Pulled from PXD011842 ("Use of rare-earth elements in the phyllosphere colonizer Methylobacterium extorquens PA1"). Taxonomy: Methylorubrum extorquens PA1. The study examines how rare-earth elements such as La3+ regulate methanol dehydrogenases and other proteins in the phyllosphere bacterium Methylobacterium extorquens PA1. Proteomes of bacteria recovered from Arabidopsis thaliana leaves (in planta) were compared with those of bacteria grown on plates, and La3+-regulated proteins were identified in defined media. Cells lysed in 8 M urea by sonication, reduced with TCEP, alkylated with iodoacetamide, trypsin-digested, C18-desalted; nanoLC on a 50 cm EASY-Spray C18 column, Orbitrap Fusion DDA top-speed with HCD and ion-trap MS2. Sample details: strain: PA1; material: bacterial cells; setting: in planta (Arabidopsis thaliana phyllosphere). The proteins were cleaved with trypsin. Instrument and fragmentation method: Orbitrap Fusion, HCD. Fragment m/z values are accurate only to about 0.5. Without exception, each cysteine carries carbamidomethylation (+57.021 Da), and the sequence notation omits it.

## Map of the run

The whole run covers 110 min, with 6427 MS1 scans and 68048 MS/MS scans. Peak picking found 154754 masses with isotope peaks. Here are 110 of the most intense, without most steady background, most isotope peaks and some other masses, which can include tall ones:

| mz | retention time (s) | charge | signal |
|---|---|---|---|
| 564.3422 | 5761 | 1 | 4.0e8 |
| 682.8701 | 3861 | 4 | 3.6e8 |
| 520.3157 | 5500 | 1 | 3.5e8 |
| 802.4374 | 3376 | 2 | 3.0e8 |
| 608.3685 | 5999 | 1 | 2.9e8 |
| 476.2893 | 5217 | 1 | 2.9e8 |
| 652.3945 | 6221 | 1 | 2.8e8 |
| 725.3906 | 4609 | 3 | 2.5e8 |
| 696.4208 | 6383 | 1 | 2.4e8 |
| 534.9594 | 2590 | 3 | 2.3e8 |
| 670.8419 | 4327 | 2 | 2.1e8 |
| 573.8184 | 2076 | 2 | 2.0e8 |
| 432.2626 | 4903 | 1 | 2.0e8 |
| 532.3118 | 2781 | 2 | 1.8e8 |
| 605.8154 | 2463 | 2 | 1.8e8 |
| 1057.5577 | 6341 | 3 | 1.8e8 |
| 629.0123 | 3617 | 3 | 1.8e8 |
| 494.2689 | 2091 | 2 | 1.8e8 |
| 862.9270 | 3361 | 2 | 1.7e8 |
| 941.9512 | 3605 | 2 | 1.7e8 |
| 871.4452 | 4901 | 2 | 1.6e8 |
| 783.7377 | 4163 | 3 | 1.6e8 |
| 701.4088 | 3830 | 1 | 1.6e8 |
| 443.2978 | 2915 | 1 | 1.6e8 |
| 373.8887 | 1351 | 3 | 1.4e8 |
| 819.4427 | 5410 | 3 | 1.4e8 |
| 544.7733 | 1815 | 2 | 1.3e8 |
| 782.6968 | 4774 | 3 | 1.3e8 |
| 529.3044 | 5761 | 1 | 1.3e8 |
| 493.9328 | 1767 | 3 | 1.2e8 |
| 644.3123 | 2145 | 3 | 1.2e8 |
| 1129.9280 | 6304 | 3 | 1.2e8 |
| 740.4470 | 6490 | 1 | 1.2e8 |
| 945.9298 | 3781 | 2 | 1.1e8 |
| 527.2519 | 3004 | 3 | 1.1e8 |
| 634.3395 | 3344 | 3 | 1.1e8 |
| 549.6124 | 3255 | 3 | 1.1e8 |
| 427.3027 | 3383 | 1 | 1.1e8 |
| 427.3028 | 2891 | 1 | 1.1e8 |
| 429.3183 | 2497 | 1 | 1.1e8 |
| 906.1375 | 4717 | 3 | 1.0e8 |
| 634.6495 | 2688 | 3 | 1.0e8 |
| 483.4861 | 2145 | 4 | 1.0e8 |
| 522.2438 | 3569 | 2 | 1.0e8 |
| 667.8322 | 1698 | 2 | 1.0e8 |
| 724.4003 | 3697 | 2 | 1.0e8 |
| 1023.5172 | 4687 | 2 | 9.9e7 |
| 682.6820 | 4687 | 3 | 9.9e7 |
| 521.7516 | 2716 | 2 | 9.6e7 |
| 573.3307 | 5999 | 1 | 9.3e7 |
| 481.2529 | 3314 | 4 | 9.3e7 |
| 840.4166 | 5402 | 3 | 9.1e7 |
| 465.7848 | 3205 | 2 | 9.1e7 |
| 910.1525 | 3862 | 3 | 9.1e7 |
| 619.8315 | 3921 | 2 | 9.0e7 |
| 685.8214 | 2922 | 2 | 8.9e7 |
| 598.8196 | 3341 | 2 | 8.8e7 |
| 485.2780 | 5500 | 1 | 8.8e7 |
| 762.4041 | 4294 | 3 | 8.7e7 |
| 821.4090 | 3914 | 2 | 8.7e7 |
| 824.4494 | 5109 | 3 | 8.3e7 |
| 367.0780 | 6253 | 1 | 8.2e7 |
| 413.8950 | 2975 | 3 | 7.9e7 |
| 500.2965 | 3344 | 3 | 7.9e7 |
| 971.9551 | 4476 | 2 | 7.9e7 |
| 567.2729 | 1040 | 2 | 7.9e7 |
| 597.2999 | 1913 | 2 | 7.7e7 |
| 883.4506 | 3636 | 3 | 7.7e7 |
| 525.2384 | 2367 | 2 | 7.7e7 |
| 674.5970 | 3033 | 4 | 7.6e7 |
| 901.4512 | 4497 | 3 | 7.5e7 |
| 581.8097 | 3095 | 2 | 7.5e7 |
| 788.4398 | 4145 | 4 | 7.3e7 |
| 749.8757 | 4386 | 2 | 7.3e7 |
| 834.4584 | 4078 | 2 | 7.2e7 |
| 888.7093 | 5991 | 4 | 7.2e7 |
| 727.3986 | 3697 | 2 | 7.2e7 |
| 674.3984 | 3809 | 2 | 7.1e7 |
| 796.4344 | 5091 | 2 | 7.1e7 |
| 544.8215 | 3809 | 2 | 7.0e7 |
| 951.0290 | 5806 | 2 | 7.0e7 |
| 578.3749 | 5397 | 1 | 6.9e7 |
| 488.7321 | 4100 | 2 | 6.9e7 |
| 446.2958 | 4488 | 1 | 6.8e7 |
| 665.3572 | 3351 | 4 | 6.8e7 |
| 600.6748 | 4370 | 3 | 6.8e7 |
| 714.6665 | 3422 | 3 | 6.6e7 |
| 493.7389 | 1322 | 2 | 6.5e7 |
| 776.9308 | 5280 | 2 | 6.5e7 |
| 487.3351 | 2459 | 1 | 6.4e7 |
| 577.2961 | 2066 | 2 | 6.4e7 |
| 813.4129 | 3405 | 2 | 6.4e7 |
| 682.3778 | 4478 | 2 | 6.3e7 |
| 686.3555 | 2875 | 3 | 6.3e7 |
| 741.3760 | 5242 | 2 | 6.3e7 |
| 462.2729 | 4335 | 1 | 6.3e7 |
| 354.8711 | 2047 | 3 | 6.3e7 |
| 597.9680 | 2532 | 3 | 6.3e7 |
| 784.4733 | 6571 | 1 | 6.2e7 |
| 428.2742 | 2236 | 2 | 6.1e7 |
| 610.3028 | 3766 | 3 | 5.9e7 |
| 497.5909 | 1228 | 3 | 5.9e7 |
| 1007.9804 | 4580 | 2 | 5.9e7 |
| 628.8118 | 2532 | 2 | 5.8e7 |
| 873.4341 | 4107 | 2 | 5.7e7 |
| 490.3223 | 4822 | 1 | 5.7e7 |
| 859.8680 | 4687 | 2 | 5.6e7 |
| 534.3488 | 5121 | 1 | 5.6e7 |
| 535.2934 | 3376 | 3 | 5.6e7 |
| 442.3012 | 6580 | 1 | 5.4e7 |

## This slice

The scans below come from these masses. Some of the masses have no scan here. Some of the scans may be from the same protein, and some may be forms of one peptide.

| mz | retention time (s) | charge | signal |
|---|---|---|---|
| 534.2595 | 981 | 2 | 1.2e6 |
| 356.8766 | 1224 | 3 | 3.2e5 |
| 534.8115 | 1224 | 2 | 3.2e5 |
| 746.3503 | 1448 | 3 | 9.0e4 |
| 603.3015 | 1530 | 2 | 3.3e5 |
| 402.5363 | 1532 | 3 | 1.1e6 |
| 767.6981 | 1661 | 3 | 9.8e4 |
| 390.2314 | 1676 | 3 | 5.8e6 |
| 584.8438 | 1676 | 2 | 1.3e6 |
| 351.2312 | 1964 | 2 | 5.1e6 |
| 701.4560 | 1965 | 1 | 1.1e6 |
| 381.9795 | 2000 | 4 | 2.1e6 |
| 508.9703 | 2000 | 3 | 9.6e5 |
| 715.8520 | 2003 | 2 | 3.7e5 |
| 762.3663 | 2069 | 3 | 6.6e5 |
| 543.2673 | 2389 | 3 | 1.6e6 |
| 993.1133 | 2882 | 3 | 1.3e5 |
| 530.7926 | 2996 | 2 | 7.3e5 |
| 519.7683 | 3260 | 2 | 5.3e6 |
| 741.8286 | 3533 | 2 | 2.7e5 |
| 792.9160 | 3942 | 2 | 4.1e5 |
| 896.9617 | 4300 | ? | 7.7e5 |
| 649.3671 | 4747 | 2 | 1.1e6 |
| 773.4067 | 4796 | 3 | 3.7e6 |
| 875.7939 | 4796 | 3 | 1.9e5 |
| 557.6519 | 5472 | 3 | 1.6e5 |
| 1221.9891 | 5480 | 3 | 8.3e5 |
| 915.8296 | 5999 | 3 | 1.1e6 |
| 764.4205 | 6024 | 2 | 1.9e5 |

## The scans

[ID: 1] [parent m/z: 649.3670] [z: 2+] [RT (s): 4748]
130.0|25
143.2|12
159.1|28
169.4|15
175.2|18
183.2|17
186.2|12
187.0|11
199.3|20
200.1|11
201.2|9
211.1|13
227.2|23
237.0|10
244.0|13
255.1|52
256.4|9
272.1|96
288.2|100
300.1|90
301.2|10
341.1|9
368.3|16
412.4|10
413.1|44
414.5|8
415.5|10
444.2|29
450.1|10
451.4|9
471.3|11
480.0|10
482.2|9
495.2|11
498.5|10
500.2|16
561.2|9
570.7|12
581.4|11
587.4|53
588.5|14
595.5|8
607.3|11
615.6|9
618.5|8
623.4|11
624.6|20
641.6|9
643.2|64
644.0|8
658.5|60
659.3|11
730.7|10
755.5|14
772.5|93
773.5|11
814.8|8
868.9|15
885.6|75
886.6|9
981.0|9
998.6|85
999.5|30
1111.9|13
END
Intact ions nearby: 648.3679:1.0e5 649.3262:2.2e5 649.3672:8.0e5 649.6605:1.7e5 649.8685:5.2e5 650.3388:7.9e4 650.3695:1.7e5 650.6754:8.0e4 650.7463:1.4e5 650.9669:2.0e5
Putative peptide: WLLLNASPDIR 99%
From: Coenzyme PQQ synthesis protein B (pqqB, A9W3R2, Methylorubrum extorquens)
Fragment matches: y1 = 175.2 | a2 = 272.1 | y2 = 288.2 | b2 = 300.1 | b3 = 413.1 | a4 = 498.5 | y4 = 500.2 | y5 = 587.4 | y5 M+1 = 588.5 | b5-NH3 = 623.4 | y6 = 658.5 | y7 = 772.5 | y7 M+1 = 773.5 | y8 = 885.6 | y8 M+1 = 886.6 | y9 = 998.6 | y9 M+1 = 999.5 | y10 = 1111.9

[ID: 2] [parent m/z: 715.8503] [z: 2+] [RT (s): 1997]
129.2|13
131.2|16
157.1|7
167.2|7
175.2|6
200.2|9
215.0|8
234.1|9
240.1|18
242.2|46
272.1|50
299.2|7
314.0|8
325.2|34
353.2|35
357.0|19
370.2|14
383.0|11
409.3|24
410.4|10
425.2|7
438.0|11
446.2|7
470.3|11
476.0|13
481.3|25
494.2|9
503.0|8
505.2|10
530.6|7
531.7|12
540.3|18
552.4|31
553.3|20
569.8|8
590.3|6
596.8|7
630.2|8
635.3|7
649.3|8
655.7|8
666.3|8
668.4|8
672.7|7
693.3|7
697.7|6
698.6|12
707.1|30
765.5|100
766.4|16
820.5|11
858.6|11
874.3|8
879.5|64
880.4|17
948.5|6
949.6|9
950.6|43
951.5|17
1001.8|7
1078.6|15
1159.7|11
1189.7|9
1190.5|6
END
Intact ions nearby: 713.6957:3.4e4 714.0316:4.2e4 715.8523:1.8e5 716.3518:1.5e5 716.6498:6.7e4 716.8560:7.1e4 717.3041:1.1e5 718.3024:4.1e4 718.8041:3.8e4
Putative peptide: [Gln->pyro-Glu]-QQIQANPQMHPR 99%
From: Coenzyme PQQ synthesis protein B (pqqB, A9W3R2, Methylorubrum extorquens)
Fragment matches: y1-H2O = 157.1 | y1 = 175.2 | b2 = 240.1 | y2 = 272.1 | a3 = 325.2 | b3 = 353.2 | y3 = 409.3 | y8++ = 476.0 | b4 = 481.3 | y4 = 540.3 | b5 = 552.4 | y10++ = 596.8 | b6-NH3 = 649.3 | b6 = 666.3 | y5 = 668.4 | p-H2O++ = 707.1 | y6 = 765.5 | y6 M+1 = 766.4 | y7 = 879.5 | y7 M+1 = 880.4 | y8 = 950.6 | y8 M+1 = 951.5 | y9 = 1078.6 | b10 = 1159.7

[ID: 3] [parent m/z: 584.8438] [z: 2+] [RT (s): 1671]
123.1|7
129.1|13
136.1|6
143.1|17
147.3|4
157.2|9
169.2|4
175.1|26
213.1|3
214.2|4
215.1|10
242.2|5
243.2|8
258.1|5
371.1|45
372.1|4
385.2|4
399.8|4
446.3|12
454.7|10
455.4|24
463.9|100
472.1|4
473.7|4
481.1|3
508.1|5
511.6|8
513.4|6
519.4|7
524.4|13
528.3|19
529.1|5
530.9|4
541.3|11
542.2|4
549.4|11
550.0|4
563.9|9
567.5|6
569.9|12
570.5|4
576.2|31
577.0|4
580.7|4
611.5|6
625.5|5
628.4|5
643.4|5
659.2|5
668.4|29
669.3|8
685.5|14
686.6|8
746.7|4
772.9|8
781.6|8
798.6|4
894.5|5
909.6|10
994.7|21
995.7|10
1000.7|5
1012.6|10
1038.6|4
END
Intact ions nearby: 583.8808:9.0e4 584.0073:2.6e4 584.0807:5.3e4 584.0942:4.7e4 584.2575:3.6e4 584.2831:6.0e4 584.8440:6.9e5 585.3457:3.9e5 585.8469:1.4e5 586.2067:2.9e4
Putative peptide: IEQIGSPIRR 99%
From: Large ribosomal subunit protein uL30 (rpmD, A9W4S2, Methylorubrum extorquens)
Fragment matches: y1-H2O = 157.2 | y1 = 175.1 | a2 = 215.1 | b2 = 243.2 | b3 = 371.1 | b3 M+1 = 372.1 | y7++ = 399.8 | y8++ = 463.9 | a5 = 513.4 | b5-NH3 or y4-NH3 = 524.4 | y9++ = 528.3 | y4 or b5 = 541.3 | p-H2O++ = 576.2 | y6-NH3 = 668.4 | y6-NH3 M+1 = 669.3 | y6 = 685.5 | y6 M+1 = 686.6 | y7-NH3 = 781.6 | y7 = 798.6 | y8-NH3 = 909.6 | b9 = 994.7 | b9 M+1 = 995.7 | y9-NH3 = 1038.6

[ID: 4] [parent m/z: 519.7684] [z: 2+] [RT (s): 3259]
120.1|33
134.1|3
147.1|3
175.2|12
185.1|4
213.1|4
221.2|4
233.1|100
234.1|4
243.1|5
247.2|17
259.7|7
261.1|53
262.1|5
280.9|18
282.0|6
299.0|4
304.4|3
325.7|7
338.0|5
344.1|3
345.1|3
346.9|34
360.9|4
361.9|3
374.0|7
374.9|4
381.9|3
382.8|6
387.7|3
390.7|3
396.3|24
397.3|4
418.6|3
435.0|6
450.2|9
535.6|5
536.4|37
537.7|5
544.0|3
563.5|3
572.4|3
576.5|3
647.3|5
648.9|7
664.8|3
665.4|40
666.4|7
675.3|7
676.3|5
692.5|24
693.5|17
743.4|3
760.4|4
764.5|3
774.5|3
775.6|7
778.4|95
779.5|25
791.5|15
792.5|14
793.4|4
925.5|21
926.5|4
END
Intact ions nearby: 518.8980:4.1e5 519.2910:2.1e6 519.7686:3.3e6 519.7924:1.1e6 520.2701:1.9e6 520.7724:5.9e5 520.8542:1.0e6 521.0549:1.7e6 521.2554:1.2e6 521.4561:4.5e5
Putative peptide: IFLETMER 99%
From: Protein HflK (BK022_00535, A0A1S1PE74, Methylorubrum extorquens)
Fragment matches: Imm-F = 120.1 | y1 = 175.2 | a2 = 233.1 | b2-H2O = 243.1 | b2 = 261.1 | y2 = 304.4 | y4 = 536.4 | y5-H2O = 647.3 | y5 = 665.4 | y5 M+1 = 666.4 | y6-H2O = 760.4 | y6 = 778.4 | y6 M+1 = 779.5 | y7 = 925.5 | y7 M+1 = 926.5

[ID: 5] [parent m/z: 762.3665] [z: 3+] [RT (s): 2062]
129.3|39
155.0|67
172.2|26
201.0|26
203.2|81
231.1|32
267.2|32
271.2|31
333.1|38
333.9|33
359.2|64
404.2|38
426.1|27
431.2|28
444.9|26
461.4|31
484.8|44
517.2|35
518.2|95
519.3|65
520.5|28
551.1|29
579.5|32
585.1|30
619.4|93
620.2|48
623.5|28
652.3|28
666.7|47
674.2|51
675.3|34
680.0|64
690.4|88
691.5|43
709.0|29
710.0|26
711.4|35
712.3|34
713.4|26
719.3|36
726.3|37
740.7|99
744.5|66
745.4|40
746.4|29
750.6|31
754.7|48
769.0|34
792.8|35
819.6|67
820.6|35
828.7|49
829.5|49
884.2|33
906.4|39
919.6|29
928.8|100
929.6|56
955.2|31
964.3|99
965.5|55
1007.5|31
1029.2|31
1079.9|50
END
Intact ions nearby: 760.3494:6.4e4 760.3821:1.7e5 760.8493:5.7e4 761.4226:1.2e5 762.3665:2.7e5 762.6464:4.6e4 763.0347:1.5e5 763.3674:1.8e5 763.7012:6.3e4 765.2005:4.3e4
Putative peptide: VMQAAEAYKSQATSEATGQASR 99%
From: Protein HflK (BK022_00535, A0A1S1PE74, Methylorubrum extorquens)
Fragment matches: a2 = 203.2 | b2 = 231.1 | y3 = 333.1 | b3 = 359.2 | y4 = 461.4 | y5 = 518.2 | y6 = 619.4 | y6 M+1 = 620.2 | y7 = 690.4 | y7 M+1 = 691.5 | y14++ = 711.4 | y15++ = 792.8 | y8 = 819.6 | y8 M+1 = 820.6 | y16++ = 828.7 | y9 = 906.4 | y18-H2O++ = 919.6 | y18++ = 928.8 | y19++ = 964.3 | y10 = 1007.5

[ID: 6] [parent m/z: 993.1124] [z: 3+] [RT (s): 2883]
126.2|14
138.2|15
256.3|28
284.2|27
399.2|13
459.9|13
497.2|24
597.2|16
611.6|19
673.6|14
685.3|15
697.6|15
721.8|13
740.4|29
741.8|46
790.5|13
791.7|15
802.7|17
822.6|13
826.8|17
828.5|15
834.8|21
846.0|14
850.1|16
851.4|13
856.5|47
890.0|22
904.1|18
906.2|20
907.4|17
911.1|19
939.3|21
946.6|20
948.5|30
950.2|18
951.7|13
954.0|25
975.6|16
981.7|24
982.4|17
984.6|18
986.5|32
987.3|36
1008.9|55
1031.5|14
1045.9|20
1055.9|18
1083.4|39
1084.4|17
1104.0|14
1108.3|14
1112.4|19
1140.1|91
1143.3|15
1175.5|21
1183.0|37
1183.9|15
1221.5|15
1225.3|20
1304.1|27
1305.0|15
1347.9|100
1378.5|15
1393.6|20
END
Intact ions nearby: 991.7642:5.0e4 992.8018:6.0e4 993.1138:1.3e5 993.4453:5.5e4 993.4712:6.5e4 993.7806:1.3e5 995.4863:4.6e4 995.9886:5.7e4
Putative peptide: PWSNQSGGGGGPWGRPGGGGGGNGGGPWGGGGGGK 60%
From: Protein HflK (BK022_00535, A0A1S1PE74, Methylorubrum extorquens), if the peptide is right
Fragment matches: a2 = 256.3 | b2 = 284.2 | b15++ = 741.8 | y21++ = 826.8 | b20++ = 904.1 | y23++ = 948.5 | p-H2O+++ = 987.3 | b23-H2O++ = 1008.9 | b26++ = 1104.0 | y30++ = 1183.0 | y32++ = 1304.1 | y33++ = 1347.9

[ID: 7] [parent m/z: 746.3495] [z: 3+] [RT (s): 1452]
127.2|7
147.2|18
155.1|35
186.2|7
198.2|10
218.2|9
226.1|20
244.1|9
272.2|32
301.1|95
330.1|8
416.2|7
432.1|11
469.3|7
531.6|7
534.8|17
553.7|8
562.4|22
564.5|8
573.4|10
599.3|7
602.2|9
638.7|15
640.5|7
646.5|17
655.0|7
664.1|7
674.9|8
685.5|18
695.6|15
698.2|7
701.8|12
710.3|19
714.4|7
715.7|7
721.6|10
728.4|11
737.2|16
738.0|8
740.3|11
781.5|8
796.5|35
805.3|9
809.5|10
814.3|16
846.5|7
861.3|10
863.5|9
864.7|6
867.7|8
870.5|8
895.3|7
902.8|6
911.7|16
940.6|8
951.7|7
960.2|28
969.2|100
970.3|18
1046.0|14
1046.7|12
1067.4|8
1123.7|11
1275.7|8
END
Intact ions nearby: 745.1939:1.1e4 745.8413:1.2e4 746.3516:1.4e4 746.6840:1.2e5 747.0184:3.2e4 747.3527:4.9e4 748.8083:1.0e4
Putative peptide: PNEKTDGKPGVPAQGDETDPGAG 90%
From: Uncharacterized protein (KEC54_04865, A0AAX3WJR0, Methylorubrum extorquens)
Fragment matches: y2 = 147.2 | y3-H2O = 186.2 | y4 = 301.1 | y5 = 416.2 | b4 = 469.3 | b11++ = 562.4 | b6 = 685.5 | b22+++ = 721.6 | b16++ = 796.5 | b17++ = 861.3 | b8 = 870.5 | b18-H2O++ = 902.8 | b18++ = 911.7 | b19-H2O++ = 960.2 | b19++ = 969.2 | b21++ = 1046.0 | b11 = 1123.7

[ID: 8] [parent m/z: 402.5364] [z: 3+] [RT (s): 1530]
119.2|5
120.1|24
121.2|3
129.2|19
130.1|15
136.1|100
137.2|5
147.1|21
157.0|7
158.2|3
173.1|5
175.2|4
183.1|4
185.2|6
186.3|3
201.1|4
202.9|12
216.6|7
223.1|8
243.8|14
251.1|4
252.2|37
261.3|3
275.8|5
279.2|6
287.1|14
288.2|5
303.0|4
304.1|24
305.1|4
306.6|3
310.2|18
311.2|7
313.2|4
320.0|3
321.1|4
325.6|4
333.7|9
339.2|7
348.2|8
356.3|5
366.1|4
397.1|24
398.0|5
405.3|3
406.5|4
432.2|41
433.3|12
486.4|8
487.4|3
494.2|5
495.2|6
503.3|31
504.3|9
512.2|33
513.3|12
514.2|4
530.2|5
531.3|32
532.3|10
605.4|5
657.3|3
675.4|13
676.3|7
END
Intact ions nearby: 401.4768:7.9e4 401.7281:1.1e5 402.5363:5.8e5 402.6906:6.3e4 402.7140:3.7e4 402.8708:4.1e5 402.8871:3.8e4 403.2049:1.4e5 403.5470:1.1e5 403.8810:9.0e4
Putative peptide: FRQVYDSYK 98%
From: Protein HflK (BK022_00535, A0A1S1PE74, Methylorubrum extorquens)
Fragment matches: Imm-F = 120.1 | y1-H2O = 129.2 | Imm-Y = 136.1 | y1 = 147.1 | b2-NH3 = 287.1 | b2 = 304.1 | y2 = 310.2 | y3 = 397.1 | y3 M+1 = 398.0 | b6++ = 405.3 | b3 = 432.2 | b3 M+1 = 433.3 | y4 = 512.2 | y4 M+1 = 513.3 | b4 = 531.3 | b4 M+1 = 532.3 | y5 = 675.4

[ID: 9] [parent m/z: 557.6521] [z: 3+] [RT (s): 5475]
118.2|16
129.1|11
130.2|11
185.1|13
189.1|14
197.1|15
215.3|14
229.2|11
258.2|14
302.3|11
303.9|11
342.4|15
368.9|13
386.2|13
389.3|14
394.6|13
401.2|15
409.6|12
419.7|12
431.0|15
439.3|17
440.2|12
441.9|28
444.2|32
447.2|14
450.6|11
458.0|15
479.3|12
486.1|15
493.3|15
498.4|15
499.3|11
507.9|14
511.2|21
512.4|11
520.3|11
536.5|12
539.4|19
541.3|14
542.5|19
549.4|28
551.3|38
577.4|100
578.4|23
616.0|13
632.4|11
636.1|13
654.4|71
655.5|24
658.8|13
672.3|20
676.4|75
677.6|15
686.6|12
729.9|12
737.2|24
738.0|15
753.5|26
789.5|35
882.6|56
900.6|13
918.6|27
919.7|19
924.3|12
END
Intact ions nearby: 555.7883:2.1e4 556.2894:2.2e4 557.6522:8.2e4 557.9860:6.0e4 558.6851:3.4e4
Putative peptide: KTDVPLVELVGMLEK 99%
From: Probable potassium transport system protein Kup (kup, A0AAX3WLY2, Methylorubrum extorquens)
Fragment matches: y1-H2O = 129.1 | y2-H2O = 258.2 | y3 = 389.3 | b8++ = 441.9 | b4 = 444.2 | b9++ = 498.4 | y4 = 520.3 | b5 = 541.3 | y5 = 577.4 | y5 M+1 = 578.4 | b6 = 654.4 | b6 M+1 = 655.5 | y6 = 676.4 | b7 = 753.5 | y7 = 789.5 | b8 = 882.6 | y8 = 918.6 | y8 M+1 = 919.7

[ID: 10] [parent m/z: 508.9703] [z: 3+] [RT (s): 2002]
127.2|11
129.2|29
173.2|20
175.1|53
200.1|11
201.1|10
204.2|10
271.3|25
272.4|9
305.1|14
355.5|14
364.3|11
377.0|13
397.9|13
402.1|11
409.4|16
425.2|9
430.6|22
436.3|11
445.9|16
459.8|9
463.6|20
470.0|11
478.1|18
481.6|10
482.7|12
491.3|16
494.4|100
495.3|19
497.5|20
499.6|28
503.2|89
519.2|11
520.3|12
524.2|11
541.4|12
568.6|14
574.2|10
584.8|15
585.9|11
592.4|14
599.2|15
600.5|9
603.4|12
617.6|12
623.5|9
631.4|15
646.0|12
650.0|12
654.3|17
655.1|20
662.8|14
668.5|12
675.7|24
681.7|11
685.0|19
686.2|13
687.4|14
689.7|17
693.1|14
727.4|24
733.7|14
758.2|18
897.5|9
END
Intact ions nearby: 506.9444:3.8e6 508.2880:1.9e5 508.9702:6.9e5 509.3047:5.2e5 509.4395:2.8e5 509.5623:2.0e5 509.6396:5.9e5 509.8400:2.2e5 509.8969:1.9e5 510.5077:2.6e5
Relative to scan 3, this peptide measures about 356.22 Da heavier. The peaks in common include that scan's y1 and y8++. Moved by the same mass: scan 3's b2 to 599.2 (b5 here), b3 to 727.4 (b6 here).
Putative peptide: TVRIEQIGSPIRR 99%
From: Large ribosomal subunit protein uL30 (rpmD, A9W4S2, Methylorubrum extorquens)
Fragment matches: y1 = 175.1 | b6++ = 364.3 | y8++ = 463.6 | p-H2O+++ = 503.2 | y4 or b10++ = 541.4 | y10++ = 584.8 | b5 = 599.2 | y11++ = 662.8 | b6 = 727.4 | b8 = 897.5

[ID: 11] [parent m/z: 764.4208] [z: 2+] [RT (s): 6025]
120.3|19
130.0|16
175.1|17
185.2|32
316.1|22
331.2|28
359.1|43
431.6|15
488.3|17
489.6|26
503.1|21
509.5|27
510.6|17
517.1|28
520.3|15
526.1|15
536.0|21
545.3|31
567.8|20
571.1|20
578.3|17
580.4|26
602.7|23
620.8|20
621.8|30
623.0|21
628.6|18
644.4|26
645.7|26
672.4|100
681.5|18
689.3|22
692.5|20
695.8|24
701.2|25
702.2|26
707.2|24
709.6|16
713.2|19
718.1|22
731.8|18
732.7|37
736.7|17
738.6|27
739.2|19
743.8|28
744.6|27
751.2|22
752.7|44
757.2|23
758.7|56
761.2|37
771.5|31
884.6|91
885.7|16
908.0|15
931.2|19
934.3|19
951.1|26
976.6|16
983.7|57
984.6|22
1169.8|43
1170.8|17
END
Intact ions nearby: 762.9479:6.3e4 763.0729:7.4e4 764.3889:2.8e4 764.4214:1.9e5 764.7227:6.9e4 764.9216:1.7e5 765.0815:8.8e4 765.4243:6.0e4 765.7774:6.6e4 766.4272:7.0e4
Putative peptide: GPGFWVLVPLATDR 90%
From: SURF1-like protein (TK0001_1098, A0A2N9AKL4, Methylorubrum extorquens)
Fragment matches: Imm-F = 120.3 | y1 = 175.1 | a4 = 331.2 | b4 = 359.1 | b5 = 545.3 | b6 = 644.4 | y6 = 672.4 | y7 = 771.5 | y8 = 884.6 | y8 M+1 = 885.7 | y9 = 983.7 | y9 M+1 = 984.6 | y10 = 1169.8 | y10 M+1 = 1170.8

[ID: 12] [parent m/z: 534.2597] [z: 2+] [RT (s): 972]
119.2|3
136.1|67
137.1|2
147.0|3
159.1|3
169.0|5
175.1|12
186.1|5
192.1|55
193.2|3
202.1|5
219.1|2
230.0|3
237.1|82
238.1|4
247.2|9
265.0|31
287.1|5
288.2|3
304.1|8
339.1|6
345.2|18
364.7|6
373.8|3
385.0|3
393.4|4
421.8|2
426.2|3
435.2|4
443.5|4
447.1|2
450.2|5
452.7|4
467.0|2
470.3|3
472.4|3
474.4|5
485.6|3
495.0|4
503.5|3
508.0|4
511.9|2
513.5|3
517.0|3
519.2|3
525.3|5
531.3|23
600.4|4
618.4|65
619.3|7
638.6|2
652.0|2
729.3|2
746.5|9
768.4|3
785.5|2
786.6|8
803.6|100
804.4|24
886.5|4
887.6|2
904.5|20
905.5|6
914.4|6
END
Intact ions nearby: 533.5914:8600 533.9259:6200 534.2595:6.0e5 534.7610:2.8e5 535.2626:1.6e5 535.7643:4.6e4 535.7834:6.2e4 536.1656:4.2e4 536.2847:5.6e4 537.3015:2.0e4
Putative peptide: YTGQSGEGLR 99%
From: Protein HflK (BK022_00535, A0A1S1PE74, Methylorubrum extorquens)
Fragment matches: y1 = 175.1 | a2 = 237.1 | b2-H2O = 247.2 | b2 = 265.0 | b3-H2O = 304.1 | y3 = 345.2 | b4 = 450.2 | y9++ = 452.7 | y4 = 474.4 | b5-H2O = 519.2 | y5 = 531.3 | y6-H2O = 600.4 | y6 = 618.4 | y6 M+1 = 619.3 | y7 = 746.5 | y8-H2O = 785.5 | y8 = 803.6 | y8 M+1 = 804.4 | y9-H2O = 886.5 | y9-H2O M+1 = 887.6 | y9 = 904.5 | y9 M+1 = 905.5

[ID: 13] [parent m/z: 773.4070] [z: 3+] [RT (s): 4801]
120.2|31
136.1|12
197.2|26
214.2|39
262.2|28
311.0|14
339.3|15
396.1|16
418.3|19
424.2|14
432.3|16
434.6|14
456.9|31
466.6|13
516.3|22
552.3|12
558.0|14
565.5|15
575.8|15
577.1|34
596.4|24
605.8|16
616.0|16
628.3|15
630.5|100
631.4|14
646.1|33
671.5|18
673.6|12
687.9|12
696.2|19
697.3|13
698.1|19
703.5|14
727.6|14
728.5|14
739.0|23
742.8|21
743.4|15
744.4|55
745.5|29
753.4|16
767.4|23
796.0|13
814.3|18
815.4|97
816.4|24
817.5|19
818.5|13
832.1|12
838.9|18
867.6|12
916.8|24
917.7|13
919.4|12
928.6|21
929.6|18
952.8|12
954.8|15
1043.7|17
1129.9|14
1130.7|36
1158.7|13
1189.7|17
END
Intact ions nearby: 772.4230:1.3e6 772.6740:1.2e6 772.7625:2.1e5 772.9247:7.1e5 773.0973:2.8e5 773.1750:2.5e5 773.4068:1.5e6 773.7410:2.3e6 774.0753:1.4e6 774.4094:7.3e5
Putative peptide: VNPLKAEDYVFNLANPDGTIK 99%
From: Protein HflK (BK022_00535, A0A1S1PE74, Methylorubrum extorquens)
Fragment matches: Imm-F = 120.2 | Imm-Y = 136.1 | b2 = 214.2 | y4 = 418.3 | b8++ = 434.6 | b5 = 552.3 | b10++ = 565.5 | y6 = 630.5 | y6 M+1 = 631.4 | b12++ = 696.2 | b13-H2O++ = 743.4 | y7 = 744.4 | y7 M+1 = 745.5 | y8 = 815.4 | y8 M+1 = 816.4 | b8 = 867.6 | y9 = 928.6 | y11 = 1189.7

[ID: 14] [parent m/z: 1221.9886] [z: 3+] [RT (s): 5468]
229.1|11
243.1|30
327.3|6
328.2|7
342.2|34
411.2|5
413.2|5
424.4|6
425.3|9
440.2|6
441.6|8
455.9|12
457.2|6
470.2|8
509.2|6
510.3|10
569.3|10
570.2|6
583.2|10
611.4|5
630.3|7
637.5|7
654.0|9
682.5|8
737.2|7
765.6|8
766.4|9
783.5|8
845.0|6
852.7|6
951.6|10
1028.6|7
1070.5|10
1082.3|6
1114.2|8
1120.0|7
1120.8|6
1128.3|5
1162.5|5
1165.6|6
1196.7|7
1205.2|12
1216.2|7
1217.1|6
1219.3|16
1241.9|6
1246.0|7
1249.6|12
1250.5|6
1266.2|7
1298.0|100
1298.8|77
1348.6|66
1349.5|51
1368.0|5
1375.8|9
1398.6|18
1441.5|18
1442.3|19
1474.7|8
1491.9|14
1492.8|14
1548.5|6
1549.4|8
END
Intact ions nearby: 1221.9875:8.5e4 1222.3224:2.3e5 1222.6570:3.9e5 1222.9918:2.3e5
Putative peptide: IEVVQLTSVTPPPEVRPAFIDVNAAQQYAQQVR 90%
From: Protein HflK (BK022_00535, A0A1S1PE74, Methylorubrum extorquens)
Fragment matches: b2 = 243.1 | b3 = 342.2 | a4 = 413.2 | b5 = 569.3 | b6 = 682.5 | b7-NH3 = 766.4 | b7 = 783.5 | b9-H2O or y17-NH3++ = 951.6 | b10 = 1070.5 | y10 = 1162.5 | y22++ = 1249.6 | y23++ = 1298.0 | y24++ = 1348.6 | y12 = 1375.8 | y26++ = 1441.5 | y27++ = 1491.9 | y28++ = 1548.5

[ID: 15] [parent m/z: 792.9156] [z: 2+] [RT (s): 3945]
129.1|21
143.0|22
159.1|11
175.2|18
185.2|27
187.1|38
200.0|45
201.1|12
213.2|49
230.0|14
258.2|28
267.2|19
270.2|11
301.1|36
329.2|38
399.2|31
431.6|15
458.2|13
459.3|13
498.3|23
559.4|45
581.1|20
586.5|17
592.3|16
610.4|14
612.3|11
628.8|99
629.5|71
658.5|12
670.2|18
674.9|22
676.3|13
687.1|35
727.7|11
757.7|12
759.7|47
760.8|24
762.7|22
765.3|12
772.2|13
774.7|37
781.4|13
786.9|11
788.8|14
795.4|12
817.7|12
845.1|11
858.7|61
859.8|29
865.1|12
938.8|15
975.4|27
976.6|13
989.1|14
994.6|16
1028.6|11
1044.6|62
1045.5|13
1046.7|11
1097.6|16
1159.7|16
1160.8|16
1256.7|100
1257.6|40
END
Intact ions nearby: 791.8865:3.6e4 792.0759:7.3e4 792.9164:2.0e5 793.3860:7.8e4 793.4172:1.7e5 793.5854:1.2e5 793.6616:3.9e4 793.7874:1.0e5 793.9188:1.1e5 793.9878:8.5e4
Putative peptide: AAGEPDGEVTVTGLLR 99%
From: SURF1-like protein (TK0001_1098, A0A2N9AKL4, Methylorubrum extorquens)
Fragment matches: b2 = 143.0 | y1 = 175.2 | b3 = 200.0 | y2-H2O = 270.2 | a4 = 301.1 | b4 = 329.2 | y4 = 458.2 | y5 = 559.4 | y12++ = 628.8 | y6 = 658.5 | y15++ = 757.7 | y7 = 759.7 | y7 M+1 = 760.8 | y8 = 858.7 | y8 M+1 = 859.8 | y10 = 1044.6 | y10 M+1 = 1045.5 | y11 = 1159.7 | y12 = 1256.7 | y12 M+1 = 1257.6

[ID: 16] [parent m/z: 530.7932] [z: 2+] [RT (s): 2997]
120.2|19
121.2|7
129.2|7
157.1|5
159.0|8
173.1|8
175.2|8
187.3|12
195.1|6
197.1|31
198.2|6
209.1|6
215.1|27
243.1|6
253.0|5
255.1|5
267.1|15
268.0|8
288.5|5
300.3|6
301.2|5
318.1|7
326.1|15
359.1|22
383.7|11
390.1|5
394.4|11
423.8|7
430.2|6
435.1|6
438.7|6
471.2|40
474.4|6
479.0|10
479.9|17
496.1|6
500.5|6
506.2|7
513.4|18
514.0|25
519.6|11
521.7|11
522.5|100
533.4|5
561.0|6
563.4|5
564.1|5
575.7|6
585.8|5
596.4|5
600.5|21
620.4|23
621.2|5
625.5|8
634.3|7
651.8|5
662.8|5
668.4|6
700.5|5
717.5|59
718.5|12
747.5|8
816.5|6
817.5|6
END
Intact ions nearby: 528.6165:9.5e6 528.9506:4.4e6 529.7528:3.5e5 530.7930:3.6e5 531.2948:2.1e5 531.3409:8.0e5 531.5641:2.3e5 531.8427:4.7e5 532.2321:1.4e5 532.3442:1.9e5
Putative peptide: LTEPGGAFLR 99%
From: SURF1-like protein (TK0001_1098, A0A2N9AKL4, Methylorubrum extorquens)
Fragment matches: Imm-F = 120.2 | y1-H2O = 157.1 | y1 = 175.2 | a2 = 187.3 | b2-H2O = 197.1 | b2 = 215.1 | b3-H2O = 326.1 | y7++ = 359.1 | y4 = 506.2 | p-H2O++ = 521.7 | y5 = 563.4 | y6 = 620.4 | y6 M+1 = 621.2 | y7 = 717.5 | y7 M+1 = 718.5

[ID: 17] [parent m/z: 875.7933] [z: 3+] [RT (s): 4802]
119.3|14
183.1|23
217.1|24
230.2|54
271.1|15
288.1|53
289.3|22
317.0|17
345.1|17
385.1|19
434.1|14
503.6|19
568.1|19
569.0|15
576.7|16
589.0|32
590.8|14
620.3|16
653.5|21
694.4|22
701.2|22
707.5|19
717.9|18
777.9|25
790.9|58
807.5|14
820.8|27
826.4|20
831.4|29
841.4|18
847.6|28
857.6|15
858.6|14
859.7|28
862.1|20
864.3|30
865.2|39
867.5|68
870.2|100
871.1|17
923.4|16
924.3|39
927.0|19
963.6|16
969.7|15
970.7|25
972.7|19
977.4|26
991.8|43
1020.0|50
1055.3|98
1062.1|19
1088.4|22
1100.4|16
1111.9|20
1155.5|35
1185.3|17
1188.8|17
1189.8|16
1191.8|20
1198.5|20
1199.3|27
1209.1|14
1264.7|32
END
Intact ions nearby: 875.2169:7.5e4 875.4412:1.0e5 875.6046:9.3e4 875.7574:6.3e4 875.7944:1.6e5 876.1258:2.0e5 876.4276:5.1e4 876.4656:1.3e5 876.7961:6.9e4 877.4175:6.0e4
Putative peptide: TQSSIAVSPDGERWLLLNASPDIR 90%
From: Coenzyme PQQ synthesis protein B (pqqB, A9W3R2, Methylorubrum extorquens)
Fragment matches: b2 = 230.2 | y2-NH3 = 271.1 | y2 = 288.1 | b3 = 317.0 | y3-H2O = 385.1 | y14++ = 820.8 | b16-H2O++ = 862.1 | y8-H2O = 867.5 | b19++ or y18++ = 1020.0 | y19++ = 1055.3 | y21++ = 1155.5 | y22++ = 1198.5

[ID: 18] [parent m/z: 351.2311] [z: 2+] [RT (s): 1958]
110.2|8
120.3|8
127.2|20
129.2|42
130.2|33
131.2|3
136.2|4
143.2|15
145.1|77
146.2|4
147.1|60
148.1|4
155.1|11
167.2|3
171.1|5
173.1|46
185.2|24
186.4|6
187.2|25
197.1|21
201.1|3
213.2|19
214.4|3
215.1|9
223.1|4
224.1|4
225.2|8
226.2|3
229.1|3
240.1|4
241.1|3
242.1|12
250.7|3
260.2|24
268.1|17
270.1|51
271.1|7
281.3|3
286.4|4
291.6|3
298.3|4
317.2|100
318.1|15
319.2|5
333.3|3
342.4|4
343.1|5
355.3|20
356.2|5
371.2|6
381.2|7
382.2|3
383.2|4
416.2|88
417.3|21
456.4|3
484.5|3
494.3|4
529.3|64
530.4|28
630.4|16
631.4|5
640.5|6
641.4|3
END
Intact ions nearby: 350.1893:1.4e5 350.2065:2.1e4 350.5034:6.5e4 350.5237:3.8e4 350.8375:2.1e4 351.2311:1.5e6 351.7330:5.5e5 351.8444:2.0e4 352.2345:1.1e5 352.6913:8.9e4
Putative peptide: ATLVGLK 99%
From: Large ribosomal subunit protein uL30 (rpmD, A9W4S2, Methylorubrum extorquens)
Fragment matches: y1-H2O = 129.2 | a2 = 145.1 | y1 = 147.1 | b2-H2O = 155.1 | b2 = 173.1 | y2 = 260.2 | b3-H2O = 268.1 | y3 = 317.2 | y4 = 416.2 | y4 M+1 = 417.3 | y5 = 529.3 | y5 M+1 = 530.4 | y6 = 630.4 | y6 M+1 = 631.4

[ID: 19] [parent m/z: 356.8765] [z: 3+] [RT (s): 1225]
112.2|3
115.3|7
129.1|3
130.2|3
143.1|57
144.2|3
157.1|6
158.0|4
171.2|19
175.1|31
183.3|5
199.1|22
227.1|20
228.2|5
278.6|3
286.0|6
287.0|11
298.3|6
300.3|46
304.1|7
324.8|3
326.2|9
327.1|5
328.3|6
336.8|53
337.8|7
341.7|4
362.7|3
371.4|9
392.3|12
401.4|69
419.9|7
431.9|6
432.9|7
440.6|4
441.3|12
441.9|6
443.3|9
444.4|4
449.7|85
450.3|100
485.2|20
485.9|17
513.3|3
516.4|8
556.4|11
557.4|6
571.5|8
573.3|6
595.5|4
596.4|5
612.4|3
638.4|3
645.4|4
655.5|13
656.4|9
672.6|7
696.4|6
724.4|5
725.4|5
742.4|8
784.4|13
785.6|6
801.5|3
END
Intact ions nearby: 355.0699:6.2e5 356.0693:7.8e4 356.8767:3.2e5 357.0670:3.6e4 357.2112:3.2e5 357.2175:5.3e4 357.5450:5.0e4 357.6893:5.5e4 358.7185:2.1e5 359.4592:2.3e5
Putative peptide: VAPEVIRER 99%
From: Protein HflK (BK022_00535, A0A1S1PE74, Methylorubrum extorquens)
Fragment matches: a2 = 143.1 | b2 = 171.2 | y1 = 175.1 | b4++ = 199.1 | y4++ or y2-NH3 = 287.0 | y7+++ = 300.3 | y2 = 304.1 | y5++ = 336.8 | y6-H2O++ = 392.3 | y6++ = 401.4 | y3-NH3 = 443.3 | y7++ = 449.7 | y8++ = 485.2 | y4-NH3 = 556.4 | y4-NH3 M+1 = 557.4 | y4 = 573.3 | y5-NH3 = 655.5 | y6-NH3 = 784.4 | y6-NH3 M+1 = 785.6 | y6 = 801.5

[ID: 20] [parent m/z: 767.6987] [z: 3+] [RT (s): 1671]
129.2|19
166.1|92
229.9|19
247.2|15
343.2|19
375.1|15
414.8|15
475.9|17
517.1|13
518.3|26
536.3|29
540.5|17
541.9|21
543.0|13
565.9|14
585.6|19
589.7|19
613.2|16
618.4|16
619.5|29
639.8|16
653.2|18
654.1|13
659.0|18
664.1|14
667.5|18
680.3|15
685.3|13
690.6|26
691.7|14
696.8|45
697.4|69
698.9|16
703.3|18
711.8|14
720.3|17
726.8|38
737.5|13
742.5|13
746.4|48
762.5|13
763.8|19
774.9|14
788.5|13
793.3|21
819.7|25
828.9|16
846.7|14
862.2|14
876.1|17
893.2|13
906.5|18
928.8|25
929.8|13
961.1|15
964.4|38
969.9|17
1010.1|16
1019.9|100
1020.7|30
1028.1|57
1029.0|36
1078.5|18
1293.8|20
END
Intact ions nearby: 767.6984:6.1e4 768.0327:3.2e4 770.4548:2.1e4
Against scan 5, this peptide measures about 16.00 Da heavier. Shared peaks include that scan's y5, y6, y7, y8, y9, y14++, y18++ and y19++. Moved by the same mass: scan 5's b2 to 247.2.
Putative peptide: VM[Oxidation]QAAEAYKSQATSEATGQASR 99%
From: Protein HflK (BK022_00535, A0A1S1PE74, Methylorubrum extorquens)
Fragment matches: b2 = 247.2 | y5 = 518.3 | y6 = 619.5 | y7 = 690.6 | y7 M+1 = 691.7 | y14++ = 711.8 | y15++ = 793.3 | y8 = 819.7 | y9 = 906.5 | y18++ = 928.8 | y19++ = 964.4 | y20++ = 1028.1 | y13 = 1293.8

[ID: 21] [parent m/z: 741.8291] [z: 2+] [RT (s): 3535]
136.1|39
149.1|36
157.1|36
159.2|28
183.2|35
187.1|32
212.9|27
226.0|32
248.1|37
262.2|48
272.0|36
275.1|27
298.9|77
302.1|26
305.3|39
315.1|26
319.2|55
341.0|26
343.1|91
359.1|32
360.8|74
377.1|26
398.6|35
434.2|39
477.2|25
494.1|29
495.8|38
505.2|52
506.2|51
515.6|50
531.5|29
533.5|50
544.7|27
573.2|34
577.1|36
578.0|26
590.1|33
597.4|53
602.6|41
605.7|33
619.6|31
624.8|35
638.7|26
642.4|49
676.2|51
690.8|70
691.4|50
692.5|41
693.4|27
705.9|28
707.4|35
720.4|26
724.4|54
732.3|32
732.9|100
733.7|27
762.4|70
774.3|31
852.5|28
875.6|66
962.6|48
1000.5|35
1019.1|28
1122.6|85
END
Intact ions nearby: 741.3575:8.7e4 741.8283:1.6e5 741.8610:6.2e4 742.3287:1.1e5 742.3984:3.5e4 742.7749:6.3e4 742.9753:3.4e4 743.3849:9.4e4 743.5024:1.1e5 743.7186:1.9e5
Putative peptide: CSICSLAWAGDSR 99%
From: Coenzyme PQQ synthesis protein B (pqqB, A9W3R2, Methylorubrum extorquens)
Fragment matches: y1-H2O = 157.1 | Imm-W = 159.2 | b2 = 248.1 | y2 = 262.2 | b3-H2O = 343.1 | y3 = 377.1 | y4 = 434.2 | y5 = 505.2 | b5-H2O = 590.1 | y6 = 691.4 | p-H2O++ = 732.9 | y7 = 762.4 | y8 = 875.6 | y9 = 962.6 | y10 = 1122.6

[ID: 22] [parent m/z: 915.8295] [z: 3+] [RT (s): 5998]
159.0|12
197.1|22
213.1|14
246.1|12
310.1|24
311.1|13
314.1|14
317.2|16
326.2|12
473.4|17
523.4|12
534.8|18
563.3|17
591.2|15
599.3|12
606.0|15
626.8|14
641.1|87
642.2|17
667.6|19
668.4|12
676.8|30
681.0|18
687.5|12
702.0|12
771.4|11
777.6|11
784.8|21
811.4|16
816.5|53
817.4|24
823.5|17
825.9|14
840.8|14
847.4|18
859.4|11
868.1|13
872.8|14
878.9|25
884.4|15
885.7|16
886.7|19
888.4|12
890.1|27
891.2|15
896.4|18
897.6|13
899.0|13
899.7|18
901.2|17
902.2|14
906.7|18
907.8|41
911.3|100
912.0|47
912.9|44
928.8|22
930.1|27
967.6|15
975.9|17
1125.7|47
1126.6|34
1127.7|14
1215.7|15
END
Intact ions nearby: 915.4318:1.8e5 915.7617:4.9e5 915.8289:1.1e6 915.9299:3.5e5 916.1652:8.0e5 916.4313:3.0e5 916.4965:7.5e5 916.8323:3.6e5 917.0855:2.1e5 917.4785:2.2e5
Putative peptide: VIIDQNGGVAGANAAGVLPVLPLMENGR 90%
From: Protein HflK (BK022_00535, A0A1S1PE74, Methylorubrum extorquens)
Fragment matches: b2 = 213.1 | b3 = 326.2 | y10++ = 563.3 | b14++ = 641.1 | b15-H2O++ = 667.6 | y7 = 816.5 | y7 M+1 = 817.4 | y16++ = 825.9 | b19++ = 859.4 | y18++ = 890.1 | b9 = 896.4 | b10 = 967.6 | y10 = 1125.7 | y10 M+1 = 1126.6

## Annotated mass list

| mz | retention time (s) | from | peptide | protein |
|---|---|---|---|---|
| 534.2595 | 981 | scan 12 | YTGQSGEGLR | Protein HflK (A0A1S1PE74) |
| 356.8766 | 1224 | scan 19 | VAPEVIRER | Protein HflK (A0A1S1PE74) |
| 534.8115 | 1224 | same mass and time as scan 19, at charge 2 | VAPEVIRER | Protein HflK (A0A1S1PE74) |
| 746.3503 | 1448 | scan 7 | PNEKTDGKPGVPAQGDETDPGAG | Uncharacterized protein (A0AAX3WJR0) |
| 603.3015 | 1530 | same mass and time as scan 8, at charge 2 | FRQVYDSYK | Protein HflK (A0A1S1PE74) |
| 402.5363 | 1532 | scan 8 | FRQVYDSYK | Protein HflK (A0A1S1PE74) |
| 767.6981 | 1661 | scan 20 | VM[Oxidation]QAAEAYKSQATSEATGQASR | Protein HflK (A0A1S1PE74) |
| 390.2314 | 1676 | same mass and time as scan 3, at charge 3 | IEQIGSPIRR | rpmD |
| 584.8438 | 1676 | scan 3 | IEQIGSPIRR | rpmD |
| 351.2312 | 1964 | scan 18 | ATLVGLK | rpmD |
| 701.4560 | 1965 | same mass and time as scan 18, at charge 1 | ATLVGLK | rpmD |
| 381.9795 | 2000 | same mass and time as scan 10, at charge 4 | TVRIEQIGSPIRR | rpmD |
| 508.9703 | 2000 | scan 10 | TVRIEQIGSPIRR | rpmD |
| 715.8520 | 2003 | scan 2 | [Gln->pyro-Glu]-QQIQANPQMHPR | pqqB |
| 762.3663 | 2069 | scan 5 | VMQAAEAYKSQATSEATGQASR | Protein HflK (A0A1S1PE74) |
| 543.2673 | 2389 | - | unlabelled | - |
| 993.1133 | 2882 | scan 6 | PWSNQSGGGGGPWGRPGGGGGGNGGGPWGGGGGGK (uncertain) | Protein HflK (A0A1S1PE74), if the peptide is right |
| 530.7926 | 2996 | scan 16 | LTEPGGAFLR | SURF1-like protein (A0A2N9AKL4) |
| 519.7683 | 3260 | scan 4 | IFLETMER | Protein HflK (A0A1S1PE74) |
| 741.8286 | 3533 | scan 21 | CSICSLAWAGDSR | pqqB |
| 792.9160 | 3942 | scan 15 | AAGEPDGEVTVTGLLR | SURF1-like protein (A0A2N9AKL4) |
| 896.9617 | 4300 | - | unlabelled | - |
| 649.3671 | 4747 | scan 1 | WLLLNASPDIR | pqqB |
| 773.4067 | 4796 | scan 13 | VNPLKAEDYVFNLANPDGTIK | Protein HflK (A0A1S1PE74) |
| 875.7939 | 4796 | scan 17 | TQSSIAVSPDGERWLLLNASPDIR | pqqB |
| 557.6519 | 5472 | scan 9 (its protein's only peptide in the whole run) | KTDVPLVELVGMLEK | kup (rests on one peptide) |
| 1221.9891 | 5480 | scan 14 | IEVVQLTSVTPPPEVRPAFIDVNAAQQYAQQVR | Protein HflK (A0A1S1PE74) |
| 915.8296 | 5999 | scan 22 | VIIDQNGGVAGANAAGVLPVLPLMENGR | Protein HflK (A0A1S1PE74) |
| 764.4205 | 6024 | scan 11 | GPGFWVLVPLATDR | SURF1-like protein (A0A2N9AKL4) |

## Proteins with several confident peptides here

- Scans 1, 2, 17 and 21: 4 peptides of Coenzyme PQQ synthesis protein B (pqqB, A9W3R2, Methylorubrum extorquens). These scans cover residues 21-33 and 38-73 of its 299 residues.
- Scans 3, 10 and 18: 3 peptides of Large ribosomal subunit protein uL30 (rpmD, A9W4S2, Methylorubrum extorquens). These scans cover residues 5-17 and 23-29 of its 64 residues.
- Scans 4, 5, 8, 12, 13, 14, 19, 20 and 22: 8 peptides of Protein HflK (BK022_00535, A0A1S1PE74, Methylorubrum extorquens). These scans cover residues 100-109, 170-190, 238-270, 291-338 and 346-373 of its 382 residues. Scan 6 may belong here too.
- Scans 11, 15 and 16: 3 peptides of SURF1-like protein (TK0001_1098, A0A2N9AKL4, Methylorubrum extorquens). These scans cover residues 90-103 and 125-150 of its 241 residues.